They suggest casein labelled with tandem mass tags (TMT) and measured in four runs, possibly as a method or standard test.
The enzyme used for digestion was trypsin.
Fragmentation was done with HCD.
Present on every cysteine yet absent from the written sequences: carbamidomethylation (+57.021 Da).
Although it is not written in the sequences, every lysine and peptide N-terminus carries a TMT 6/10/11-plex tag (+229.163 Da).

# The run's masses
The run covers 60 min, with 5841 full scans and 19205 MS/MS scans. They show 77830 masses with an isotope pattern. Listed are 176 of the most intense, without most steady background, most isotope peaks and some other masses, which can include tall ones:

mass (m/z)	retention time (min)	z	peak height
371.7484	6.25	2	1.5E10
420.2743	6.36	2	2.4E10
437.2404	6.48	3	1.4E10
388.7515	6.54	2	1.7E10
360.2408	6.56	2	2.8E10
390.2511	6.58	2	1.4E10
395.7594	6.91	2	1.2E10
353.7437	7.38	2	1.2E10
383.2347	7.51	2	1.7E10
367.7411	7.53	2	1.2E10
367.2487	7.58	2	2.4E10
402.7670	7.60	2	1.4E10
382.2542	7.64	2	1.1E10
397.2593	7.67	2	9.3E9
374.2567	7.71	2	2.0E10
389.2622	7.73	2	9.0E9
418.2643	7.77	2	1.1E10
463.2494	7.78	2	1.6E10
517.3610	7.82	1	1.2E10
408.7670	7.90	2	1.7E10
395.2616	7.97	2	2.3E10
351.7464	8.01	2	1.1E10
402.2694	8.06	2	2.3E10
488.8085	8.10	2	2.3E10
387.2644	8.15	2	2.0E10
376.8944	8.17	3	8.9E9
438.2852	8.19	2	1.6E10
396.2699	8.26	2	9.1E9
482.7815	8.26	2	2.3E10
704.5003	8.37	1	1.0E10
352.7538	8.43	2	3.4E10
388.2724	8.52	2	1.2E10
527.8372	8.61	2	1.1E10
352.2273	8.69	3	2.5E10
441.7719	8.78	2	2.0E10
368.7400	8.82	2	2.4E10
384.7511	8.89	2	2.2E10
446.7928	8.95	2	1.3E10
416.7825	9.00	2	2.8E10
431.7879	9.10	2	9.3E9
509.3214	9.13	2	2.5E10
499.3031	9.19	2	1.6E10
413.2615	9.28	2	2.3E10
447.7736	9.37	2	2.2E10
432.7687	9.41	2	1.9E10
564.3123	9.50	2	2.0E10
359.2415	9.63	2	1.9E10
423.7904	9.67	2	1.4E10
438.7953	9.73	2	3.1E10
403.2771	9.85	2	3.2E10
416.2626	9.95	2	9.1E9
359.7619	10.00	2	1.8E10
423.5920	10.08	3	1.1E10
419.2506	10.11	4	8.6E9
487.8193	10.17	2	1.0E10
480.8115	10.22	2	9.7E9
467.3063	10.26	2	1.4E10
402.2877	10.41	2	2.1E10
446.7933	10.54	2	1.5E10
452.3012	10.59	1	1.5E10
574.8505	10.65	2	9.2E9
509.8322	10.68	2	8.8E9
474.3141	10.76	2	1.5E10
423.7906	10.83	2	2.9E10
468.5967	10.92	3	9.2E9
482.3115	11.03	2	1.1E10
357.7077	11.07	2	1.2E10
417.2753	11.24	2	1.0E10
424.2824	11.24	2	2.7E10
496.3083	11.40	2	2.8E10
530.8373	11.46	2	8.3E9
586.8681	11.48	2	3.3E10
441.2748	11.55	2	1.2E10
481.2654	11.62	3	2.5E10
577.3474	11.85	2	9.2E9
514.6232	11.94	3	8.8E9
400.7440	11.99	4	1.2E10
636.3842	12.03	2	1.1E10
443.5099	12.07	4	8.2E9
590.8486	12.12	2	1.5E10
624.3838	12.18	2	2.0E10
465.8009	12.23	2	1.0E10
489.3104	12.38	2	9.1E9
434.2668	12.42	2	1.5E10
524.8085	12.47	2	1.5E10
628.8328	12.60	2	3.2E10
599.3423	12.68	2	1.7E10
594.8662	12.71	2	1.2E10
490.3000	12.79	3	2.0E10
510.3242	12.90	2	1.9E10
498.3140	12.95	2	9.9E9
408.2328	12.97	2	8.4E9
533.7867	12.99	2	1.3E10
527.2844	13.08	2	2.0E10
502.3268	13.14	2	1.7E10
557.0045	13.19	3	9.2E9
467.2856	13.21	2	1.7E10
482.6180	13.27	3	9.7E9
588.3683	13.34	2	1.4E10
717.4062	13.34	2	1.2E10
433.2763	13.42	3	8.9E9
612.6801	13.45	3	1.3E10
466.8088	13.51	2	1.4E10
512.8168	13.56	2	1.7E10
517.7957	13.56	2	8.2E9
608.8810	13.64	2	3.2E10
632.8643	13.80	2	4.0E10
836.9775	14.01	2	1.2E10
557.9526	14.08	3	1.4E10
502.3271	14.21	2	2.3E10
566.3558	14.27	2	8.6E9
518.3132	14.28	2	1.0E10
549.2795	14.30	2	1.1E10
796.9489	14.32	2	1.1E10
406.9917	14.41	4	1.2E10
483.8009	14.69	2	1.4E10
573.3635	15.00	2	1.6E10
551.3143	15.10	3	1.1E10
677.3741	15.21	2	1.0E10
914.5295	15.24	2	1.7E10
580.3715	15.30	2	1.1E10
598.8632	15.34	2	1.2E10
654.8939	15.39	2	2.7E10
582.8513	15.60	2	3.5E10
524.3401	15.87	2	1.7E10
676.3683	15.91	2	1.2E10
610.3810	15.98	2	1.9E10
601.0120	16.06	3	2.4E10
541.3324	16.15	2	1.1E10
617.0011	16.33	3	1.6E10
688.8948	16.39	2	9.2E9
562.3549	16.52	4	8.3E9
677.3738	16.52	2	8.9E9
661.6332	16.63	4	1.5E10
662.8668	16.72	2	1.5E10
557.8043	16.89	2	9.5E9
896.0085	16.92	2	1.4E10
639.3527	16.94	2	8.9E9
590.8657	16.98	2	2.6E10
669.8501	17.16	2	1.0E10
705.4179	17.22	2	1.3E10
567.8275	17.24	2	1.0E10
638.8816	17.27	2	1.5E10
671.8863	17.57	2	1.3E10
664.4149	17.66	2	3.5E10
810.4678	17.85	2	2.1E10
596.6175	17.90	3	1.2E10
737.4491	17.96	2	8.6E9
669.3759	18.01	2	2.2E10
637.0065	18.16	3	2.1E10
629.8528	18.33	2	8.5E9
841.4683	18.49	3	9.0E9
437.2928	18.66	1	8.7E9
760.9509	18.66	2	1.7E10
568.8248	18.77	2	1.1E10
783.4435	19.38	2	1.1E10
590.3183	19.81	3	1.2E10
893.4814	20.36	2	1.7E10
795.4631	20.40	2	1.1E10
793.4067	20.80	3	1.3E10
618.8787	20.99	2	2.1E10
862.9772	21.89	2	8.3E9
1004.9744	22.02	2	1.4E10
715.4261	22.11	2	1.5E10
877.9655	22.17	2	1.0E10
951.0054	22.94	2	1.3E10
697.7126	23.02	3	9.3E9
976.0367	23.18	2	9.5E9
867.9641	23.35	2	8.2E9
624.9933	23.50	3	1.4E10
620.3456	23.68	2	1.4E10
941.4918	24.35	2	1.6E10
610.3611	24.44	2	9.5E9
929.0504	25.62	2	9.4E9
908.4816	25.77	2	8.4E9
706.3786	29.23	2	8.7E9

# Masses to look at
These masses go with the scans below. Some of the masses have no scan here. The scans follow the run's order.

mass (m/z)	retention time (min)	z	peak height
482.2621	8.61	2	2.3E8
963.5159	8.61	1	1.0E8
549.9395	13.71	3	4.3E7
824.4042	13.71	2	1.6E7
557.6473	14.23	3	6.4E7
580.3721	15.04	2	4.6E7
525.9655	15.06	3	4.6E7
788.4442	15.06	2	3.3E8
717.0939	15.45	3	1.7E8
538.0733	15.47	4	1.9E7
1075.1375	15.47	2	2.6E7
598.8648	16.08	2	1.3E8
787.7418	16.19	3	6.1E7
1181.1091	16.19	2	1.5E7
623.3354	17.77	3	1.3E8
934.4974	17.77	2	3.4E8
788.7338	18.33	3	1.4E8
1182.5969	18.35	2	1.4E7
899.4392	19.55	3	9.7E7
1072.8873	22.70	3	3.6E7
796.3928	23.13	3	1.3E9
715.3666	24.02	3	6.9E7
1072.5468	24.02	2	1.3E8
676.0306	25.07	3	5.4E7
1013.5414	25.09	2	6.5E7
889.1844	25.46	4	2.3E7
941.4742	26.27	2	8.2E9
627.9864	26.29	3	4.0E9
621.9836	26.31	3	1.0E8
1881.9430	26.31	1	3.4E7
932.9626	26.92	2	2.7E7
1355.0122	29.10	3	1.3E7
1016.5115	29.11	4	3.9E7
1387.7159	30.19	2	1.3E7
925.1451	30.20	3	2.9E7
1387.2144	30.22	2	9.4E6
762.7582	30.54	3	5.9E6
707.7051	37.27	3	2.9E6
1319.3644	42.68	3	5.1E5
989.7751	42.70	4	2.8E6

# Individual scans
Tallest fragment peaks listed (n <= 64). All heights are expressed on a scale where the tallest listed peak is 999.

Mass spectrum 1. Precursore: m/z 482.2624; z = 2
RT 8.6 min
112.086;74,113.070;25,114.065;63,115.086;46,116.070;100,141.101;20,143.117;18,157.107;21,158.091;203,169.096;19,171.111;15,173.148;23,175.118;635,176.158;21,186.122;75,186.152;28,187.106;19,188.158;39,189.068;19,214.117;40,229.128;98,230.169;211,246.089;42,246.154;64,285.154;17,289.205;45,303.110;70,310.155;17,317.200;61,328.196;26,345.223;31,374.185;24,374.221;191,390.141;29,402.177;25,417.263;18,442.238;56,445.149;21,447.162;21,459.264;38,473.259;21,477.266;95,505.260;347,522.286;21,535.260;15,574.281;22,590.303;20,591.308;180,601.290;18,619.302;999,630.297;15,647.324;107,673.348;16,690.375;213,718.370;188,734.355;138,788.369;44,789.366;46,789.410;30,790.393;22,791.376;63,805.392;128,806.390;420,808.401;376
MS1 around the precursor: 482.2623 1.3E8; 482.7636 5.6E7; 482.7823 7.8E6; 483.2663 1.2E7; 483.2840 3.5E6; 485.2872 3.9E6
Fragment assignments:
ion	m/z
immonium R-17	112.09
VA-28 internal	143.12
y1-18	157.11
y1-17	158.09
VA internal	171.11
y1	175.12
NV-28 internal	186.12
GM internal	189.07
NV internal	214.12
y2-17	229.13
tag ion	230.17
MN internal	246.09
y2	246.15
NVA internal	285.15
a1	289.21
GMN internal	303.11
b1	317.20
y3-17	328.20
y3	345.22
b2	374.22
GMNV internal	402.18
y4-17	442.24
y4	459.26
parent-18(2+)	473.26
a3	477.27
b3	505.26
y5	590.30
a4	591.31
b4-18	601.29
b4	619.30
y6-17	630.30
y6	647.32
a5	690.38
b5	718.37
b6	789.41
Top hit: SGMNVAR - high, 99%

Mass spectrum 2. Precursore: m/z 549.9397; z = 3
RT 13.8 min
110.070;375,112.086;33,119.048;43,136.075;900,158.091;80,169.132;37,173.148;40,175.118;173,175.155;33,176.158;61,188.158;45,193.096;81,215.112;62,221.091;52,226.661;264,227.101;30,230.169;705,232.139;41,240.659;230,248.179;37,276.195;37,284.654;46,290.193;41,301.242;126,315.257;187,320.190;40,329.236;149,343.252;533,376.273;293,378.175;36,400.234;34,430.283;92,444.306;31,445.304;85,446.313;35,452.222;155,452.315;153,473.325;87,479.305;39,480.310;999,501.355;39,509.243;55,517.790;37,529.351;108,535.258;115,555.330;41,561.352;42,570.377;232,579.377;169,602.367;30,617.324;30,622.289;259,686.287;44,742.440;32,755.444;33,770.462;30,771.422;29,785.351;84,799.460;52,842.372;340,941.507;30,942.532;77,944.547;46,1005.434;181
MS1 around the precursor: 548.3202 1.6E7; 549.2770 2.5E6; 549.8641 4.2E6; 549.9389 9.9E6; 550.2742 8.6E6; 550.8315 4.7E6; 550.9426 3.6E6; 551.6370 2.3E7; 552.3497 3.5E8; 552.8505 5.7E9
Fragment assignments:
ion	m/z
immonium H	110.07
immonium R-17	112.09
immonium Y	136.08
y1-17	158.09
y1	175.12
YG-28 internal	193.10
y2-17	215.11
YG internal	221.09
tag ion	230.17
y2	232.14
b2(2+)	240.66
b3(2+)	290.19
a1	315.26
b1	343.25
y3-17	378.18
b5(2+)	400.23
y4	452.22
a2	452.32
b2	480.31
y5-64	535.26
b3	579.38
y6-64	622.29
y6	686.29
b4	742.44
y7-64	785.35
b5	799.46
y8-64	842.37
y9-64	1005.43
Top hit: IHVYGYSM[+15.9949]GYGR - high, 99%

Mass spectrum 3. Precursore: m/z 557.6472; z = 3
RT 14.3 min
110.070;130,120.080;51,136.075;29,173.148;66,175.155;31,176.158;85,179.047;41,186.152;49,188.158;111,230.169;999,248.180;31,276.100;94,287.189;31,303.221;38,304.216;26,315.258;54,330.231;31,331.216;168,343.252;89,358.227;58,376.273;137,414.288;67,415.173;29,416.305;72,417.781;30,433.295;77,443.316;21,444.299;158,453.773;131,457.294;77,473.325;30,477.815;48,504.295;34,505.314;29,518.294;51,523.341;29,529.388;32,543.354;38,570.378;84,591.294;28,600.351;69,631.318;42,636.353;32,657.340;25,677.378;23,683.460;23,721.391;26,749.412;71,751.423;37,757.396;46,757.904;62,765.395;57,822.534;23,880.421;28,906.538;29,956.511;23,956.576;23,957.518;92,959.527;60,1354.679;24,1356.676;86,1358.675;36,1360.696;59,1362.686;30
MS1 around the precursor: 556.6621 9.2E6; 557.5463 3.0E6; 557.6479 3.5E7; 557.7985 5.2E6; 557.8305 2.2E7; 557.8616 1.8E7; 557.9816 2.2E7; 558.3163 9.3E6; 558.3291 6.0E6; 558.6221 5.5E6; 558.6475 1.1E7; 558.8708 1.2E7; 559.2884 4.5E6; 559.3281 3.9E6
Fragment assignments:
ion	m/z
immonium F	120.08
tag ion	230.17
b1	287.19
y1	376.27
b4(2+)	453.77
y2	505.31
b5(2+)	518.29
y3	636.35
y4	765.40
y5	880.42
b4	906.54
Top hit: GKFDEMEK - fairly high, 90%

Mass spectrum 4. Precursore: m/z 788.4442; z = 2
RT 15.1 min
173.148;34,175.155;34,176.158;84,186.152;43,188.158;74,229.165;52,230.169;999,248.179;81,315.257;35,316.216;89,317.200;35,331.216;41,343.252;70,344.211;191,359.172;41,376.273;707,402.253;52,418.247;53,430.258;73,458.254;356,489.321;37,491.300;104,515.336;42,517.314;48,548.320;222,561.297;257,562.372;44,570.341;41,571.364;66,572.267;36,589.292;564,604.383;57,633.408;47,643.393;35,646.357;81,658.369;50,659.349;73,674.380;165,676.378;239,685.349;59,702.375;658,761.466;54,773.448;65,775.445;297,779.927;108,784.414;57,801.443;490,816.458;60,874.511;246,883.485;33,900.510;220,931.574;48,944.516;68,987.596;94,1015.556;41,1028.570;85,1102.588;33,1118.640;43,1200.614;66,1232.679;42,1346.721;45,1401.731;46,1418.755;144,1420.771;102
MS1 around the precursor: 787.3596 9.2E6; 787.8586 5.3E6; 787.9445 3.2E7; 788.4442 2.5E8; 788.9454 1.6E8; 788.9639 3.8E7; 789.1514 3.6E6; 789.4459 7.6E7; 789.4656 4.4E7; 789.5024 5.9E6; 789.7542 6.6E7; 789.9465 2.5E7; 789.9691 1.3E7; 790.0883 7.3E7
Fragment assignments:
ion	m/z
tag ion	230.17
a1	316.22
b1	344.21
NMI internal	359.17
y1	376.27
a2	430.26
b2	458.25
y2	491.30
y3	548.32
a3	561.30
b3-17	572.27
b3	589.29
y4-18	658.37
y4-17	659.35
a4	674.38
y4	676.38
b4-17	685.35
b4	702.38
a5	773.45
y5	775.45
parent-17(2+)	779.93
b5-17	784.41
b5	801.44
y6	874.51
b6-17	883.49
b6	900.51
y7	987.60
b7	1028.57
y8	1118.64
b9	1200.61
y9	1232.68
Top hit: NNMIVVQGDK - high, 99%

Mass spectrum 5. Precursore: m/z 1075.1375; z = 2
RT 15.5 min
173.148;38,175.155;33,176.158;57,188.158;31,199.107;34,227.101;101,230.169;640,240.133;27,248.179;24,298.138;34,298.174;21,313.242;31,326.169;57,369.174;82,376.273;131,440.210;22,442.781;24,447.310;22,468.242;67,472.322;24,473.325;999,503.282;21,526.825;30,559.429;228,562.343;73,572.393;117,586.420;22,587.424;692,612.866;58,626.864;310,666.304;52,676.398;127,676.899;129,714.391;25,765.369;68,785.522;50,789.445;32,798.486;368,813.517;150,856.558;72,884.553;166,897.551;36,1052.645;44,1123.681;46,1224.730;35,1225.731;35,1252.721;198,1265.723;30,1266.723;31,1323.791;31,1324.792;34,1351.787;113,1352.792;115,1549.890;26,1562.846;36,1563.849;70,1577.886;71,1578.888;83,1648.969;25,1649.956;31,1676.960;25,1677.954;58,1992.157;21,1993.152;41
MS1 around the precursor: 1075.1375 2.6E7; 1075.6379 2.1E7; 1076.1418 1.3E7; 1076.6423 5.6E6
Fragment assignments:
ion	m/z
PE-28 internal	199.11
PE internal	227.10
tag ion	230.17
APA internal	240.13
PEA internal	298.14
EVP internal	326.17
EAPA internal	369.17
y1	376.27
PAAEV internal	468.24
y2	473.33
a1	559.43
b7(2+)	562.34
y3	572.39
b1	587.42
b8(2+)	626.86
b9(2+)	676.40
b9(2+) isotope	676.90
a3	785.52
b11(2+)	789.45
y5	798.49
b3	813.52
a4	856.56
b4	884.55
y6	897.55
b6	1052.65
b7	1123.68
a8	1224.73
a8 isotope	1225.73
b8	1252.72
y10	1265.72
y10 isotope	1266.72
a9	1323.79
a9 isotope	1324.79
b9	1351.79
b9 isotope	1352.79
a11	1549.89
y13	1562.85
b11	1577.89
b11 isotope	1578.89
b12	1676.96
Top hit: KPEAPAAEVPEVPK - high, 99%

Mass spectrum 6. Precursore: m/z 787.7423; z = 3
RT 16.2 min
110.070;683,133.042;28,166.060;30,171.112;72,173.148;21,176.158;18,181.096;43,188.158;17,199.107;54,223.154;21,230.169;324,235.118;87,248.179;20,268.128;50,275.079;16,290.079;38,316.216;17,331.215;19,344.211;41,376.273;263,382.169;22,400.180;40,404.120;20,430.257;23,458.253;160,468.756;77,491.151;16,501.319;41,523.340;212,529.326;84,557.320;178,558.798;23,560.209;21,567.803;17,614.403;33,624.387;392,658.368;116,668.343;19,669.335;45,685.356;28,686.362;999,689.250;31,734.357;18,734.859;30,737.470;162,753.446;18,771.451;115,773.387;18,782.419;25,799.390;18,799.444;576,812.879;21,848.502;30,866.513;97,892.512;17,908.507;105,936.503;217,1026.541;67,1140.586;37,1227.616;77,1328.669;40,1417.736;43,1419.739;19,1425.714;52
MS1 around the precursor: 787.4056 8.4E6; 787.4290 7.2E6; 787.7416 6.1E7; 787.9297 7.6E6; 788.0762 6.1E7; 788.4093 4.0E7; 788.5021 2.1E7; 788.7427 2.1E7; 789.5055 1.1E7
Fragment assignments:
ion	m/z
immonium H	110.07
immonium C(cam)	133.04
PT-28 internal	171.11
PT-18 internal	181.10
PT internal	199.11
tag ion	230.17
HP internal	235.12
NC internal	275.08
CE internal	290.08
a1	316.22
b1	344.21
y1	376.27
PTSN internal	400.18
NCE internal	404.12
a2	430.26
b2	458.25
b6(2+)	468.76
SNCE internal	491.15
y2	523.34
a3	529.33
b3	557.32
b8-18(2+)	558.80
PTSNC internal	560.21
b8(2+)	567.80
y3	624.39
a4	658.37
b10(2+)	668.34
b4-17	669.34
b4	686.36
PTSNCE internal	689.25
y4	737.47
a5	771.45
b5-17	782.42
b5	799.44
b12(2+)	812.88
y5-18	848.50
y5	866.51
a6	908.51
b6	936.50
y6	1026.54
y7	1140.59
y8	1227.62
y9	1328.67
y10	1425.71
Top hit: NNVEIHPTSNCEITFK - high, 99%

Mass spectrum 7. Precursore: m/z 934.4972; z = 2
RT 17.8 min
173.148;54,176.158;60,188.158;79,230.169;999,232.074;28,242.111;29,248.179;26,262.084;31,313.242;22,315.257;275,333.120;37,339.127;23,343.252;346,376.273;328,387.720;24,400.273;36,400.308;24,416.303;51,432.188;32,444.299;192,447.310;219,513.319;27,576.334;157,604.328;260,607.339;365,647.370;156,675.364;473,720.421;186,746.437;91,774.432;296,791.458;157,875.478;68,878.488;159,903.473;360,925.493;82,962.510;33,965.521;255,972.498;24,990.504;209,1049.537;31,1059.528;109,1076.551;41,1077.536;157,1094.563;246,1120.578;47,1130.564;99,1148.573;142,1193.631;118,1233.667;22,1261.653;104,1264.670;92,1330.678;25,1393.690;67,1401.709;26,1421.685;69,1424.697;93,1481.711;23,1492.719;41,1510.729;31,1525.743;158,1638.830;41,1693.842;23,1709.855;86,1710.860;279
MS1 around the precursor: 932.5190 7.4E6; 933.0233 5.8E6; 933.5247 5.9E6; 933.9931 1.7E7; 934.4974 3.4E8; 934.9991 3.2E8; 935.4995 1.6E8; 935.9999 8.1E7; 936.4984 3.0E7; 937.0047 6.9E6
Fragment assignments:
ion	m/z
tag ion	230.17
CA internal	232.07
TC internal	262.08
a1	315.26
TCA internal	333.12
b1	343.25
y1	376.27
a2	416.30
TCAV internal	432.19
b2	444.30
y2	447.31
a3	576.33
b3	604.33
y3	607.34
a4	647.37
b4	675.36
y4	720.42
a5	746.44
b5	774.43
y5	791.46
a6	875.48
y6	878.49
b6	903.47
parent-18(2+)	925.49
a7	962.51
y7	965.52
b7-18	972.50
b7	990.50
a8	1049.54
b8-18	1059.53
y8-18	1076.55
b8	1077.54
y8	1094.56
a9	1120.58
b9-18	1130.56
b9	1148.57
y9	1193.63
a10	1233.67
b10	1261.65
y10	1264.67
a11	1393.69
b11	1421.69
y11	1424.70
b12	1492.72
y12	1525.74
Top hit: LTCAVESSALCAK - high, 99%

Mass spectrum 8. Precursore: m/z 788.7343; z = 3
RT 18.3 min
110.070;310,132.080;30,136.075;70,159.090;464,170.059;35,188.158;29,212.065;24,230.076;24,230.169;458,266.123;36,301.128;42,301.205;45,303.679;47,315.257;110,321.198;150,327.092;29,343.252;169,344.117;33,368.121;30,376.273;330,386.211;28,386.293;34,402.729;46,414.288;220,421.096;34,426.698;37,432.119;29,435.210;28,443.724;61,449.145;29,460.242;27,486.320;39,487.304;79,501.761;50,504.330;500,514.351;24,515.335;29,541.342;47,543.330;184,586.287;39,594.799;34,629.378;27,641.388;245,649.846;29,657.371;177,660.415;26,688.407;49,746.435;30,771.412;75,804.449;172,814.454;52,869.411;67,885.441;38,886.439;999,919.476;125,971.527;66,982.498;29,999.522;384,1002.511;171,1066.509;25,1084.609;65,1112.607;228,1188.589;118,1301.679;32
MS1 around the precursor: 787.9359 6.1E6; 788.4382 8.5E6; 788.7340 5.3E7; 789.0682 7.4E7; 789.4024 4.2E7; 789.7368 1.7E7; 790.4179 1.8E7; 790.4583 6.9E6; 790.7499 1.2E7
Fragment assignments:
ion	m/z
immonium H	110.07
immonium Y	136.08
immonium W	159.09
ND internal	230.08
tag ion	230.17
HQ internal	266.12
YH internal	301.13
a1	315.26
y3(2+)	321.20
b1	343.25
NND internal	344.12
y1	376.27
a2	386.29
y4(2+)	402.73
b2	414.29
WM[+15.9949]D internal	449.15
y5(2+)	460.24
y2-18	486.32
y2-17	487.30
y2	504.33
a3	515.34
b3	543.33
a4	629.38
y3	641.39
b4	657.37
b5	771.41
y4	804.45
b6-17	869.41
b6	886.44
y5	919.48
a7	971.53
b7-17	982.50
b7	999.52
y6-64	1002.51
y6	1066.51
a8	1084.61
b8	1112.61
y7-64	1188.59
y8-64	1301.68
Top hit: IAENNDLLWM[+15.9949]DYHQK - high, 99%

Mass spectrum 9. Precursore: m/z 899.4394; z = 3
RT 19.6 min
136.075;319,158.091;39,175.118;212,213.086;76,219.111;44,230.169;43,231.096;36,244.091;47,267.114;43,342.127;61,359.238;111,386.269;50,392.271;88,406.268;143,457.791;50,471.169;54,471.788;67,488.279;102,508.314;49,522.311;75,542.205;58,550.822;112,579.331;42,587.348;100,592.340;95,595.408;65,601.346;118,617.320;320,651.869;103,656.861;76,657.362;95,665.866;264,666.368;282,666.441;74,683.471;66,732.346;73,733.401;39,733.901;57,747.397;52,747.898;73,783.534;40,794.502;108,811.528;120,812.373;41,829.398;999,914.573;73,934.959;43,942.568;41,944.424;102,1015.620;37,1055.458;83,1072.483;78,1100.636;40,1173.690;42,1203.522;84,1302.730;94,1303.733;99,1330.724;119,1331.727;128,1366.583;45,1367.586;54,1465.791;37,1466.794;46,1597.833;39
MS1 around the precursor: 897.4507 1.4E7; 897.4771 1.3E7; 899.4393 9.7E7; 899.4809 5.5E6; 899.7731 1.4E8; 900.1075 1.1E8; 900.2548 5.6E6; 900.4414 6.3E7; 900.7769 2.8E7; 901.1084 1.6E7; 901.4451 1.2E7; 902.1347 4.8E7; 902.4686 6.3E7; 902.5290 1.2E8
Fragment assignments:
ion	m/z
immonium Y	136.08
y1-17	158.09
y1	175.12
DP internal	213.09
tag ion	230.17
TE internal	231.10
QD internal	244.09
PDE internal	342.13
y3	359.24
b1	386.27
b5(2+)	406.27
PDEE internal	471.17
b6(2+)	471.79
y4	488.28
b7(2+)	522.31
PDEEA internal	542.21
b8(2+)	550.82
b9-18(2+)	592.34
b3-17	595.41
b9(2+)	601.35
y5	617.32
b10-18(2+)	656.86
b10-18(2+) isotope	657.36
b10(2+)	665.87
b10(2+) isotope	666.37
b4-17	666.44
b4	683.47
y6	732.35
b11(2+)	747.40
b11(2+) isotope	747.90
a5	783.53
b5-17	794.50
b5	811.53
y7-17	812.37
y7	829.40
a6	914.57
b6	942.57
y8	944.42
y9-17	1055.46
y9	1072.48
b8	1100.64
y10	1203.52
a10	1302.73
a10 isotope	1303.73
b10	1330.72
b10 isotope	1331.73
y11	1366.58
y11 isotope	1367.59
Top hit: RILAQMTGTEYMQDPDEEALR - high, 99%

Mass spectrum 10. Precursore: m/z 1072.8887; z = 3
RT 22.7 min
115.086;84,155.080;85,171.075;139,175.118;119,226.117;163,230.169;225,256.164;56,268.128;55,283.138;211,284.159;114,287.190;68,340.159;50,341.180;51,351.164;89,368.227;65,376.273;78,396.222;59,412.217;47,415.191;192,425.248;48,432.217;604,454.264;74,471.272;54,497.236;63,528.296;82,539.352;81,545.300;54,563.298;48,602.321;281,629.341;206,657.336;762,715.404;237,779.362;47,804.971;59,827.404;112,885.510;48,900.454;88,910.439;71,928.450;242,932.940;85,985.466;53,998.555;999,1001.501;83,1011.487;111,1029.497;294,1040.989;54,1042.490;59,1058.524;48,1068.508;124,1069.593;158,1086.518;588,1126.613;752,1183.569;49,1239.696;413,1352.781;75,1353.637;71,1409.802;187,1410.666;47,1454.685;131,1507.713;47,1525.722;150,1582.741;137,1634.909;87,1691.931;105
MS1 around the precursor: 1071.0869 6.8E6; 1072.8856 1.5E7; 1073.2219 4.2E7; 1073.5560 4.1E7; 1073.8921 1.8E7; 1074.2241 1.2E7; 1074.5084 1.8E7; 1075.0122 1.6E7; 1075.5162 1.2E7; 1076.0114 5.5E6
Fragment assignments:
ion	m/z
GP internal	155.08
P[+15.9949]G internal	171.08
y1	175.12
PQ internal	226.12
tag ion	230.17
GPP[+15.9949] internal	268.13
GPQ internal	283.14
P[+15.9949]GI internal	284.16
b1	287.19
GPQG internal	340.16
GLP[+15.9949]G internal	341.18
PQGL internal	396.22
y4-17	415.19
y4	432.22
P[+15.9949]GILG internal	454.26
b3	471.27
b4	528.30
y5	545.30
y6	602.32
a5	629.34
b5	657.34
y7	715.40
b7	827.40
y9	885.51
a8	900.45
b8-18	910.44
b8	928.45
y10	998.56
a9	1001.50
b9-18	1011.49
b9	1029.50
a10	1058.52
b10-18	1068.51
y11	1069.59
b10	1086.52
y12	1126.61
b11	1183.57
y13	1239.70
y14	1352.78
b13	1353.64
y15	1409.80
b14	1454.69
b15-18	1507.71
b15	1525.72
b16	1582.74
y17	1634.91
y18	1691.93
Top hit: GPSGEP[+15.9949]GTTGPP[+15.9949]GTAGPQGLLGAP[+15.9949]GILGLP[+15.9949]GSR - medium, 70%

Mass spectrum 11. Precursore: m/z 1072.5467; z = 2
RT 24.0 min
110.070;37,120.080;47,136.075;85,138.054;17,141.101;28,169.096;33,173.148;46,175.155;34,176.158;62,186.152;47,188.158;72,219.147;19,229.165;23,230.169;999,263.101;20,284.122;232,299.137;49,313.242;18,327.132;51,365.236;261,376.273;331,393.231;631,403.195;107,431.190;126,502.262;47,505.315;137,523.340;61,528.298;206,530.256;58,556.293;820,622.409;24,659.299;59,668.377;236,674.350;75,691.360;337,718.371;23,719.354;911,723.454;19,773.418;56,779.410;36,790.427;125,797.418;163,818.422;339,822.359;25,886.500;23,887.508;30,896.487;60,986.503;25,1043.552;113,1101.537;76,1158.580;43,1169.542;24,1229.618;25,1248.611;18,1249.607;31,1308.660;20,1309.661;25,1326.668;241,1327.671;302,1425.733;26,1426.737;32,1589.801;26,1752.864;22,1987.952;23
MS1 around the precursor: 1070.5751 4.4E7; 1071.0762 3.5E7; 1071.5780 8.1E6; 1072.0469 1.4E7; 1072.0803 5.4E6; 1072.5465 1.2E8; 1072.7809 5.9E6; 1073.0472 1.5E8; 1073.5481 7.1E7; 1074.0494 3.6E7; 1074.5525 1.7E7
Fragment assignments:
ion	m/z
immonium F	120.08
immonium Y	136.08
PA-28 internal	141.10
PA internal	169.10
tag ion	230.17
DF internal	263.10
PAD internal	284.12
YY-28 internal	299.14
YY internal	327.13
a1	365.24
y1	376.27
b1	393.23
PADF internal	431.19
y2	505.32
a2	528.30
PADFV internal	530.26
b2	556.29
PADFVE internal	659.30
y3	668.38
a3	691.36
b3	719.35
y4-18	779.41
a4	790.43
y4	797.42
b4	818.42
y5	896.49
b6	986.50
y6	1043.55
b7	1101.54
y7	1158.58
y8	1229.62
b8	1248.61
y9-18	1308.66
y9-18 isotope	1309.66
y9	1326.67
y9 isotope	1327.67
y10	1425.73
y10 isotope	1426.74
Top hit: YYYVPADFVEYEK - high, 99%

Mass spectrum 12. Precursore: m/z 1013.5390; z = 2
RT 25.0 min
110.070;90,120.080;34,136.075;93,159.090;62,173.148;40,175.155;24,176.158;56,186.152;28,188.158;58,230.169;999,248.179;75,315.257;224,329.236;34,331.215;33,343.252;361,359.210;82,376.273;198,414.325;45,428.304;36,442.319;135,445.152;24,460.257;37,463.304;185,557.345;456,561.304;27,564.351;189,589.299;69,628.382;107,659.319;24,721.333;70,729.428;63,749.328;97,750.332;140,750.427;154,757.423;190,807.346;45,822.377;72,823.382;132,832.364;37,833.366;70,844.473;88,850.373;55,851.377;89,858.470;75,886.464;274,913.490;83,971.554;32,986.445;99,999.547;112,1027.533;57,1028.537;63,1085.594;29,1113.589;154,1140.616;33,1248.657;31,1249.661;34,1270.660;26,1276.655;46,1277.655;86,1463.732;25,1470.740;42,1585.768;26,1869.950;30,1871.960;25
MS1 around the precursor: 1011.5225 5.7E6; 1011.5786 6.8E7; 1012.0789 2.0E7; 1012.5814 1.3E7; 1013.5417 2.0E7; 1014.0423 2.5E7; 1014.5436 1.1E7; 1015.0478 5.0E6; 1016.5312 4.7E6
Fragment assignments:
ion	m/z
immonium Y	136.08
immonium W	159.09
tag ion	230.17
a1	315.26
b1	343.25
y1	376.27
a2	414.33
b2	442.32
DAEE internal	445.15
y2	463.30
b3	557.35
y3	564.35
b4	628.38
a5	729.43
y4	750.43
b5	757.42
a6	858.47
b6	886.46
y5	913.49
a7	971.55
b7	999.55
y6	1027.53
y6 isotope	1028.54
a8	1085.59
b8	1113.59
y7	1140.62
a9	1248.66
a9 isotope	1249.66
b9	1276.66
Top hit: LVDAEELNYWTSK - high, 99%

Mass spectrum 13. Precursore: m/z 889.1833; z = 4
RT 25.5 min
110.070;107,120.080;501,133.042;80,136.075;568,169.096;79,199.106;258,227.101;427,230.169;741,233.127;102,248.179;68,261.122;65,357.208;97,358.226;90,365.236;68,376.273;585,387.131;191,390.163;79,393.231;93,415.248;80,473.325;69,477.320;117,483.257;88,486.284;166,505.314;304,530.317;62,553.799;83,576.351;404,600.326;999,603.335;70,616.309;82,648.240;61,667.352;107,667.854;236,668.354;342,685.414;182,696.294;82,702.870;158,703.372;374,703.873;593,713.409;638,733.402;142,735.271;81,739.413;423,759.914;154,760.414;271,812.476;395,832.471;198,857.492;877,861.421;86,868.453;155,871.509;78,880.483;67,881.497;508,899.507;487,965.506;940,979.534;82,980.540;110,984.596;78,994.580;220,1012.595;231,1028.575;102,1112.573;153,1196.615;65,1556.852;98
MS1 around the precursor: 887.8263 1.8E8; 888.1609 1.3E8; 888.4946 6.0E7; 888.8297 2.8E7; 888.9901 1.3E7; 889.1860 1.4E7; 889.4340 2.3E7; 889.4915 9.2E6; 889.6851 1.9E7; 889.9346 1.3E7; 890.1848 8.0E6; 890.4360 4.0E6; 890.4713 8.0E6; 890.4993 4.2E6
Fragment assignments:
ion	m/z
immonium F	120.08
immonium C(cam)	133.04
immonium Y	136.08
PE-28 internal	199.11
PE internal	227.10
tag ion	230.17
PY-28 internal	233.13
PY internal	261.12
b1	358.23
y1	376.27
PEC internal	387.13
PEY internal	390.16
b2	415.25
y6(2+)	483.26
b3	486.28
y2	505.31
y3	576.35
b4	600.33
PECFN internal	648.24
a5	685.41
PYGTNY internal	696.29
b5	713.41
PECFNS internal	735.27
y4	739.41
b6	812.48
y5	868.45
a7	871.51
b7-18	881.50
b7	899.51
y6	965.51
a8	984.60
b8-18	994.58
b8	1012.60
y7	1112.57
Top hit: QGANIVSLPECFNSPYGTNYFPEYAEK - high, 99%

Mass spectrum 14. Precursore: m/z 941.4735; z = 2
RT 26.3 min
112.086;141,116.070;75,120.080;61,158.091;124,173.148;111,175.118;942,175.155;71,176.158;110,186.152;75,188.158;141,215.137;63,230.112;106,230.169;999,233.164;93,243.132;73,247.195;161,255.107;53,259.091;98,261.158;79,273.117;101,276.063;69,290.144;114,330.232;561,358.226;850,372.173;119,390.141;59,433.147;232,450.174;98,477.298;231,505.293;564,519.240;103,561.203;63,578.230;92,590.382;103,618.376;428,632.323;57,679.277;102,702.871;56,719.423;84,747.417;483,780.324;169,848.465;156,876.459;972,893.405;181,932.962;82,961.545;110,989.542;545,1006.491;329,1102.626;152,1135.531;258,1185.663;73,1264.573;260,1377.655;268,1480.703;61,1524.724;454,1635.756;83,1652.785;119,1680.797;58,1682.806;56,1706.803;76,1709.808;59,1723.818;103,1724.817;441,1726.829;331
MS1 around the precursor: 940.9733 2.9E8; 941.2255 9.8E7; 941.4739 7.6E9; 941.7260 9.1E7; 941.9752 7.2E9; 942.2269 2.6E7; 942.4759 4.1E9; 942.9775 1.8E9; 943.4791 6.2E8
Fragment assignments:
ion	m/z
immonium R-17	112.09
immonium F	120.08
y1-17	158.09
y1	175.12
LT internal	215.14
TQ internal	230.11
tag ion	230.17
FL-28 internal	233.16
LE internal	243.13
EE internal	259.09
FL internal	261.16
y2-17	273.12
CD internal	276.06
y2	290.14
a1	330.23
b1	358.23
LEE internal	372.17
TQC internal	390.14
y3-17	433.15
y3	450.17
a2	477.30
b2	505.29
FLEE internal	519.24
y4-17	561.20
y4	578.23
a3	590.38
b3	618.38
y5	679.28
a4	719.42
b4	747.42
y6	780.32
a5	848.47
b5	876.46
y7	893.41
parent-17(2+)	932.96
a6	961.55
b6	989.54
y8	1006.49
b7	1102.63
y9	1135.53
b8-18	1185.66
y10	1264.57
y11	1377.66
y12	1524.72
Top hit: QFLEELLTTQCDR - high, 99%

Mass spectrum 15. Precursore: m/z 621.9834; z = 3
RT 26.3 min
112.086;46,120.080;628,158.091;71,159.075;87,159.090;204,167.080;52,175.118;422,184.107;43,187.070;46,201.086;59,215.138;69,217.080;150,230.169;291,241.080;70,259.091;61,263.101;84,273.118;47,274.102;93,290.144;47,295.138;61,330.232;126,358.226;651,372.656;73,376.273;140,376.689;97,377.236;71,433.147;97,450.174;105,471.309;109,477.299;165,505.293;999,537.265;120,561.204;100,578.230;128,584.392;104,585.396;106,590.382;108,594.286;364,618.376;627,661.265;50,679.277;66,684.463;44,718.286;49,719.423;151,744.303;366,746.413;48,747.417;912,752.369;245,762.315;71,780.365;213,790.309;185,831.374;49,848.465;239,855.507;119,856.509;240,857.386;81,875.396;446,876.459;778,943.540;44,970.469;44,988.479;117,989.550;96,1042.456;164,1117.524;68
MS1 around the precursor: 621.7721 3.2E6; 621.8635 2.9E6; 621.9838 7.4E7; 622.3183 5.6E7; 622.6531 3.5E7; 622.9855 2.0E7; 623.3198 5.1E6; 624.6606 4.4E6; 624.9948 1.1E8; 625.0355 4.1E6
Relative to scan 14, this peptide measures about 18.00 Da lighter. Shared peaks include that scan's b4, b5, b6, y1, y2, y3, y4 and y5. Moved by the same mass: scan 14's y6 to 762.32, y7 to 875.40, y8 to 988.48, y9 to 1117.52.
Fragment assignments:
ion	m/z
immonium R-17	112.09
immonium F	120.08
y1-17	158.09
y1	175.12
tag ion	230.17
EE-18 internal	241.08
EE internal	259.09
y2-17	273.12
y2	290.14
a1	330.23
b1	358.23
y6-18(2+)	372.66
y3-17	433.15
y3	450.17
a2	477.30
b2	505.29
y4-17	561.20
y4	578.23
a3	590.38
b3	618.38
y5-18	661.27
y5	679.28
a4	719.42
y6-18	744.30
b4	747.42
y6	762.32
a5	848.47
y7-18	857.39
y7	875.40
b5	876.46
y8-18	970.47
y8	988.48
b6	989.55
y9	1117.52
Top hit: QFLEELLT[-18.0106]TQCDR - medium, 65%; QFLEELLTT[-18.0106]QCDR - very low, 20%
Positional isomers that this scan does not fully resolve.

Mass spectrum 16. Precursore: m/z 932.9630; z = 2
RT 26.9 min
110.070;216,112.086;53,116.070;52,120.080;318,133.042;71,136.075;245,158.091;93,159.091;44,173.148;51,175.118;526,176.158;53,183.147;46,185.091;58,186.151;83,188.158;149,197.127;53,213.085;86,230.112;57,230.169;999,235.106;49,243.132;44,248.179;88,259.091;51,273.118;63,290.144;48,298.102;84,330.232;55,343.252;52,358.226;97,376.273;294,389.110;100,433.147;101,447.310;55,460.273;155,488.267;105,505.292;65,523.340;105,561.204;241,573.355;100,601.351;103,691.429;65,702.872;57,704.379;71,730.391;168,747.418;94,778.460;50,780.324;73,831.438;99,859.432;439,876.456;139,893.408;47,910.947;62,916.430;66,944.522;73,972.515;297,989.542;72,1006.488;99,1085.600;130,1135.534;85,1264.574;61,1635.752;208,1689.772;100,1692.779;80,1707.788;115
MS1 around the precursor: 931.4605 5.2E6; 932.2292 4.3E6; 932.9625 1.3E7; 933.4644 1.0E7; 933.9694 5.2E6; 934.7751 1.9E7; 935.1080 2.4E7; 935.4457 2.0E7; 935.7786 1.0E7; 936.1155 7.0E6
Fragment assignments: -
Top hit: not identified

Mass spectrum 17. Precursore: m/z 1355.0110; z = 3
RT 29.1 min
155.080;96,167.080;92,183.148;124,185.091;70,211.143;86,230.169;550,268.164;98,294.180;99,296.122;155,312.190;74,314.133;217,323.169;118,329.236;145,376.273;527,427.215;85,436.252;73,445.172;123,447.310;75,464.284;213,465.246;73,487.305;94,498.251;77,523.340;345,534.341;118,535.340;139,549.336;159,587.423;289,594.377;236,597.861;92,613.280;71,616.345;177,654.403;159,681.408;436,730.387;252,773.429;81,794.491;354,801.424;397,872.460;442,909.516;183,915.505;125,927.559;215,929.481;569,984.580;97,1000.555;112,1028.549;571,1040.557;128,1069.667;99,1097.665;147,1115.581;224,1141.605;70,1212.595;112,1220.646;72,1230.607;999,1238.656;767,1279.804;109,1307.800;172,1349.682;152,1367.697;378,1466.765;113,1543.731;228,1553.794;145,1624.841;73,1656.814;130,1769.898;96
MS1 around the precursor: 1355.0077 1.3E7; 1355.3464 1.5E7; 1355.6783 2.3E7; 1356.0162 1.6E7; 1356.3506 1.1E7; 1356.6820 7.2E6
Fragment assignments:
ion	m/z
GP internal	155.08
PS-18 internal	167.08
PL-28 internal	183.15
PS internal	185.09
PL internal	211.14
tag ion	230.17
LGP internal	268.16
PLT-18 internal	294.18
PSE-18 internal	296.12
PLT internal	312.19
PSE internal	314.13
b1	329.24
y1	376.27
PSEI internal	427.22
PTMD internal	445.17
b3	487.31
PLTAD internal	498.25
y2	523.34
y3	594.38
PLTADD internal	613.28
b4	616.35
y4	681.41
b5	730.39
a6	773.43
y5	794.49
b6	801.42
b7	872.46
y6	909.52
b8	929.48
a9	1000.56
b9	1028.55
y7	1040.56
b10	1115.58
y8	1141.61
b11-18	1212.60
y9-18	1220.65
b11	1230.61
y9	1238.66
y10-18	1349.68
y10	1367.70
y11	1466.77
b14	1543.73
y12	1553.79
y13	1624.84
b15	1656.81
b16	1769.90
Top hit: VSAENAAGVSDPSEILGPLTADDASVEPTMDLSAFK - high, 99%

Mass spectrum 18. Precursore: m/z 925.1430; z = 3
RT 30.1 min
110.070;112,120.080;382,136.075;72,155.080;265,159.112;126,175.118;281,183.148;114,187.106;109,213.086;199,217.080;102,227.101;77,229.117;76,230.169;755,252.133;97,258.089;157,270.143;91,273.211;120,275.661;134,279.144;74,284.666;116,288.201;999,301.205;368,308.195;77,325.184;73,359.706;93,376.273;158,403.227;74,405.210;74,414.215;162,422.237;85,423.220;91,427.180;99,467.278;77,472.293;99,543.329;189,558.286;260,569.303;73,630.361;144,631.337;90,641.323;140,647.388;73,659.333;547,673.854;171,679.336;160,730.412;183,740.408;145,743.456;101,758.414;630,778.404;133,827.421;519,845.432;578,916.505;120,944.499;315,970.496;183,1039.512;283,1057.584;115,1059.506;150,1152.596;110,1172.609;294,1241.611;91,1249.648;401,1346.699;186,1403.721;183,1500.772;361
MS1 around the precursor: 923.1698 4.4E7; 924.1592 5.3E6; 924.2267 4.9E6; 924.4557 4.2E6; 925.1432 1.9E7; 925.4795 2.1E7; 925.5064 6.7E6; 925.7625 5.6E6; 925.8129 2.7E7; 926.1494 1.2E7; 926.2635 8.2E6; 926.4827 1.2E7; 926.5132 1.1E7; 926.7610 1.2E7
Fragment assignments:
ion	m/z
immonium F	120.08
PG internal	155.08
VS-28 internal	159.11
y1	175.12
VS internal	187.11
DT internal	217.08
LD internal	229.12
tag ion	230.17
PGP internal	252.13
PC internal	258.09
a1	273.21
y2	288.20
b1	301.21
PPI internal	308.20
PIN internal	325.18
y3	403.23
PPIN internal	422.24
b3	558.29
PPINF internal	569.30
a4	631.34
b4-18	641.32
b4	659.33
y11(2+)	673.85
y5	679.34
y6	778.40
b6-18	827.42
b6	845.43
a7	916.51
b7	944.50
y8	1039.51
b8	1057.58
y9	1152.60
b9	1172.61
y10	1249.65
y11	1346.70
y12	1403.72
y13	1500.77
Top hit: APCTVSVLDTPGPPINFVFEDIR - high, 99%

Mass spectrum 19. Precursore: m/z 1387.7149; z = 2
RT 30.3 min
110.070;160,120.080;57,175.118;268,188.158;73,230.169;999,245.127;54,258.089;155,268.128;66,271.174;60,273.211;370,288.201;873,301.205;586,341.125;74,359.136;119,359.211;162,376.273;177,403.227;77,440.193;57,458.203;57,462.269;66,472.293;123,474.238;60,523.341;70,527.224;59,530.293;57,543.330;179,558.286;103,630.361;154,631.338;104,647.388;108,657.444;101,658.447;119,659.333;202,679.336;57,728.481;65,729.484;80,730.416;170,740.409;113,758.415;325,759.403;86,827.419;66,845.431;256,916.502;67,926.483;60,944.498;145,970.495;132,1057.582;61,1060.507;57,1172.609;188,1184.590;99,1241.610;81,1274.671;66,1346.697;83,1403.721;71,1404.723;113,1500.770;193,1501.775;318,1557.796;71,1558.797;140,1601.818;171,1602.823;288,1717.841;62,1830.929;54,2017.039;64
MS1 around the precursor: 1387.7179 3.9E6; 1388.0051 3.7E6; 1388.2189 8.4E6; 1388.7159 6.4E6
Fragment assignments:
ion	m/z
immonium F	120.08
y1	175.12
tag ion	230.17
PC internal	258.09
y2-17	271.17
a1	273.21
y2	288.20
b1	301.21
PCT-18 internal	341.13
PCT internal	359.14
y3	403.23
PCTV internal	458.20
PGPPI internal	462.27
a3	530.29
b3	558.29
a4	631.34
b4	659.33
y5	679.34
b6-18	827.42
b6	845.43
a7	916.50
b7-18	926.48
b7	944.50
b8	1057.58
b9	1172.61
y11	1346.70
y12	1403.72
y12 isotope	1404.72
y13	1500.77
y13 isotope	1501.78
y14	1601.82
y14 isotope	1602.82
Top hit: APCTVSVLDTPGPPINFVFEDIR isolated at M+1 - high, 99%

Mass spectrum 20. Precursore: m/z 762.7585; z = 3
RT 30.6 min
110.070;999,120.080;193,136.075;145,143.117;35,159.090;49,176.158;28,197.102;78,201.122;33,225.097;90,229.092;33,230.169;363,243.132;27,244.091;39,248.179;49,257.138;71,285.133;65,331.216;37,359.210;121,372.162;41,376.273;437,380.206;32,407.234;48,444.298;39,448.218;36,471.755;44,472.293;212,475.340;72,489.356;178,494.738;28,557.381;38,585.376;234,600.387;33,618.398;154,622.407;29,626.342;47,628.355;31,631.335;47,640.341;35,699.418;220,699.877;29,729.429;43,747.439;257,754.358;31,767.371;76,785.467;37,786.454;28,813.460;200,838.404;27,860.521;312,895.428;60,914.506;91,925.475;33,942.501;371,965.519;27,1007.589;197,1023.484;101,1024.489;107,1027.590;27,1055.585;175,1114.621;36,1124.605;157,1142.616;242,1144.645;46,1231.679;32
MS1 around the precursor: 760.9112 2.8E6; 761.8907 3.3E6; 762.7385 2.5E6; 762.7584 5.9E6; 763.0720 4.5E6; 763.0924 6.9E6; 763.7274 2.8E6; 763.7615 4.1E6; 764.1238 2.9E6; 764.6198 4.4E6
Fragment assignments:
ion	m/z
immonium H	110.07
immonium F	120.08
SH-28 internal	197.10
LS internal	201.12
SH internal	225.10
NN internal	229.09
tag ion	230.17
EL internal	243.13
NE internal	244.09
HF-28 internal	257.14
HF internal	285.13
a1	331.22
b1	359.21
SHF internal	372.16
y1	376.27
a2	444.30
b2	472.29
y2	489.36
a3	557.38
b3	585.38
y3-18	600.39
y3	618.40
b9-18(2+)	631.34
b9(2+)	640.34
b4	699.42
y4-18	729.43
y4	747.44
a5	785.47
b5	813.46
y5	860.52
a6	914.51
b6-17	925.48
b6	942.50
y6	1007.59
a7	1027.59
b7	1055.59
a8	1114.62
b8-18	1124.61
b8	1142.62
y7	1144.65
y8	1231.68
Top hit: ELINNELSHFLEEIK - high, 99%

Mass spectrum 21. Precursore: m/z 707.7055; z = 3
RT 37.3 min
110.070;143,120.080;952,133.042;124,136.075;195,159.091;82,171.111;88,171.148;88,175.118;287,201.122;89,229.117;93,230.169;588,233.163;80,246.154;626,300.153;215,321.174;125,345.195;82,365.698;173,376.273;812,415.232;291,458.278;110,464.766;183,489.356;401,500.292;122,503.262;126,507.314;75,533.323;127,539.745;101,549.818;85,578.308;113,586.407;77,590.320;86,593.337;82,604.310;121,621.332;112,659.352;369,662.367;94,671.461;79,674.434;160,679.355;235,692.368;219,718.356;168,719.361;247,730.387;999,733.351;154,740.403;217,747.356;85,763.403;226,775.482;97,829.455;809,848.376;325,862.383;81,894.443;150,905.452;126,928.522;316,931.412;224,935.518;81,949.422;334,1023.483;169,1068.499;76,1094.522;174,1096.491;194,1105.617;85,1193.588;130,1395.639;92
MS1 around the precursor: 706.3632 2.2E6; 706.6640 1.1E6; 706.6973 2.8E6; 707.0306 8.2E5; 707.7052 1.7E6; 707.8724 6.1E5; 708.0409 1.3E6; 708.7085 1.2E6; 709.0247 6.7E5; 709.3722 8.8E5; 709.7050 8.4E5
Fragment assignments:
ion	m/z
immonium F	120.08
AV internal	171.11
y1	175.12
LD-28 internal	201.12
LD internal	229.12
tag ion	230.17
y2	246.15
VAE internal	300.15
b1	345.20
y5-17	604.31
y5	621.33
b5	659.35
y6	692.37
b6	730.39
y7	763.40
b7	829.46
y8	894.44
b8	928.52
y9	1023.48
y10	1094.52
y11	1193.59
Top hit: DGVSAAVVVAEMAAFLDAR - high, 99%

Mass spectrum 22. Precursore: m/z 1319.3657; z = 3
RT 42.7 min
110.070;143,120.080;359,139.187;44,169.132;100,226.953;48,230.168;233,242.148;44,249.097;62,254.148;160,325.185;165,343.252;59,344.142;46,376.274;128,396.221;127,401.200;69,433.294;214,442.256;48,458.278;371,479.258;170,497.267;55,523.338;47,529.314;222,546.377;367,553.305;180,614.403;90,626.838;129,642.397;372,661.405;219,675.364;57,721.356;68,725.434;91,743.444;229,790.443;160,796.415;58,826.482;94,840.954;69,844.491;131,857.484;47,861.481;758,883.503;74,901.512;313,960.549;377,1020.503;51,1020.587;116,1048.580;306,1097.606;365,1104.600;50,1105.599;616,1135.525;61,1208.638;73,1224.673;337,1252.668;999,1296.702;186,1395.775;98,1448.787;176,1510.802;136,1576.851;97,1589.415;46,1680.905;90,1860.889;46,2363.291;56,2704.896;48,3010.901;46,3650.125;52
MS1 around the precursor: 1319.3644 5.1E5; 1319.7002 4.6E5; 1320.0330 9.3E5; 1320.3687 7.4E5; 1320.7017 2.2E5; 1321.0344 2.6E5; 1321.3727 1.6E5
Fragment assignments:
ion	m/z
immonium H	110.07
immonium F	120.08
tag ion	230.17
PVG internal	254.15
PVGA internal	325.19
b1	343.25
DEV internal	344.14
y1	376.27
PVGAA internal	396.22
DALT internal	401.20
y2	433.29
b2	458.28
PVGAAT internal	497.27
b3	529.31
y3	546.38
a4	614.40
b4	642.40
y4	661.41
b5-18	725.43
b5	743.44
y5	790.44
b6-18	826.48
y14(2+)	840.95
b6	844.49
y6	861.48
b7-18	883.50
b7	901.51
y7	960.55
a8	1020.59
b8	1048.58
y8	1097.61
b9	1105.60
y9-17	1208.64
a10	1224.67
b10	1252.67
y10	1296.70
y11	1395.78
b12	1448.79
y12	1510.80
b14	1576.85
y14	1680.91
Top hit: LDALTTGFGFPVGAATLADEVGIDVAQHVAEDLGK - high, 99%

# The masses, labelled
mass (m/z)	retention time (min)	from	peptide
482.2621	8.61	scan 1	SGMNVAR
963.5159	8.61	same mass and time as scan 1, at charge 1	SGMNVAR
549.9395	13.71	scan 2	IHVYGYSM[+15.9949]GYGR
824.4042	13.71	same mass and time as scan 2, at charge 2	IHVYGYSM[+15.9949]GYGR
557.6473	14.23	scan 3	GKFDEMEK
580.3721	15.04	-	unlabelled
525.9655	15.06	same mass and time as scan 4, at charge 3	NNMIVVQGDK
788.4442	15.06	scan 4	NNMIVVQGDK
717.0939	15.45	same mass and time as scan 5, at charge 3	KPEAPAAEVPEVPK
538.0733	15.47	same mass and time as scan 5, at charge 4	KPEAPAAEVPEVPK
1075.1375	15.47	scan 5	KPEAPAAEVPEVPK
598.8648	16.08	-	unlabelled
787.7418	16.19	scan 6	NNVEIHPTSNCEITFK
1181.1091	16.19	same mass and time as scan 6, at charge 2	NNVEIHPTSNCEITFK
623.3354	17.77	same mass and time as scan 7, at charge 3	LTCAVESSALCAK
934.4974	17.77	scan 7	LTCAVESSALCAK
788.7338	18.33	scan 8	IAENNDLLWM[+15.9949]DYHQK
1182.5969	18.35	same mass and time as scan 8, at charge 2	IAENNDLLWM[+15.9949]DYHQK
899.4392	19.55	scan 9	RILAQMTGTEYMQDPDEEALR
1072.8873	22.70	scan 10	GPSGEP[+15.9949]GTTGPP[+15.9949]GTAGPQGLLGAP[+15.9949]GILGLP[+15.9949]GSR (uncertain)
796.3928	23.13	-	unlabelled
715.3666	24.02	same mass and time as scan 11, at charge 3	YYYVPADFVEYEK
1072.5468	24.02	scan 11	YYYVPADFVEYEK
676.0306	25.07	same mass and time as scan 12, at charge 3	LVDAEELNYWTSK
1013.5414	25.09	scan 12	LVDAEELNYWTSK
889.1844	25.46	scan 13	QGANIVSLPECFNSPYGTNYFPEYAEK
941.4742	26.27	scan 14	QFLEELLTTQCDR
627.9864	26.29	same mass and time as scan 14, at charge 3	QFLEELLTTQCDR
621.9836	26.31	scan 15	QFLEELLT[-18.0106]TQCDR (site uncertain)
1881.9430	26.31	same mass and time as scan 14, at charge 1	QFLEELLTTQCDR
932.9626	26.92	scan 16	unlabelled
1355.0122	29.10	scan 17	VSAENAAGVSDPSEILGPLTADDASVEPTMDLSAFK
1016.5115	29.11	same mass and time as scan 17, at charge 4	VSAENAAGVSDPSEILGPLTADDASVEPTMDLSAFK
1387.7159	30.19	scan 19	APCTVSVLDTPGPPINFVFEDIR isolated at M+1
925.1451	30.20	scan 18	APCTVSVLDTPGPPINFVFEDIR
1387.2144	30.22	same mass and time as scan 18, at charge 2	APCTVSVLDTPGPPINFVFEDIR
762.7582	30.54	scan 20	ELINNELSHFLEEIK
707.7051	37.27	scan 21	DGVSAAVVVAEMAAFLDAR
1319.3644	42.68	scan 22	LDALTTGFGFPVGAATLADEVGIDVAQHVAEDLGK
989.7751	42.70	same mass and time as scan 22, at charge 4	LDALTTGFGFPVGAATLADEVGIDVAQHVAEDLGK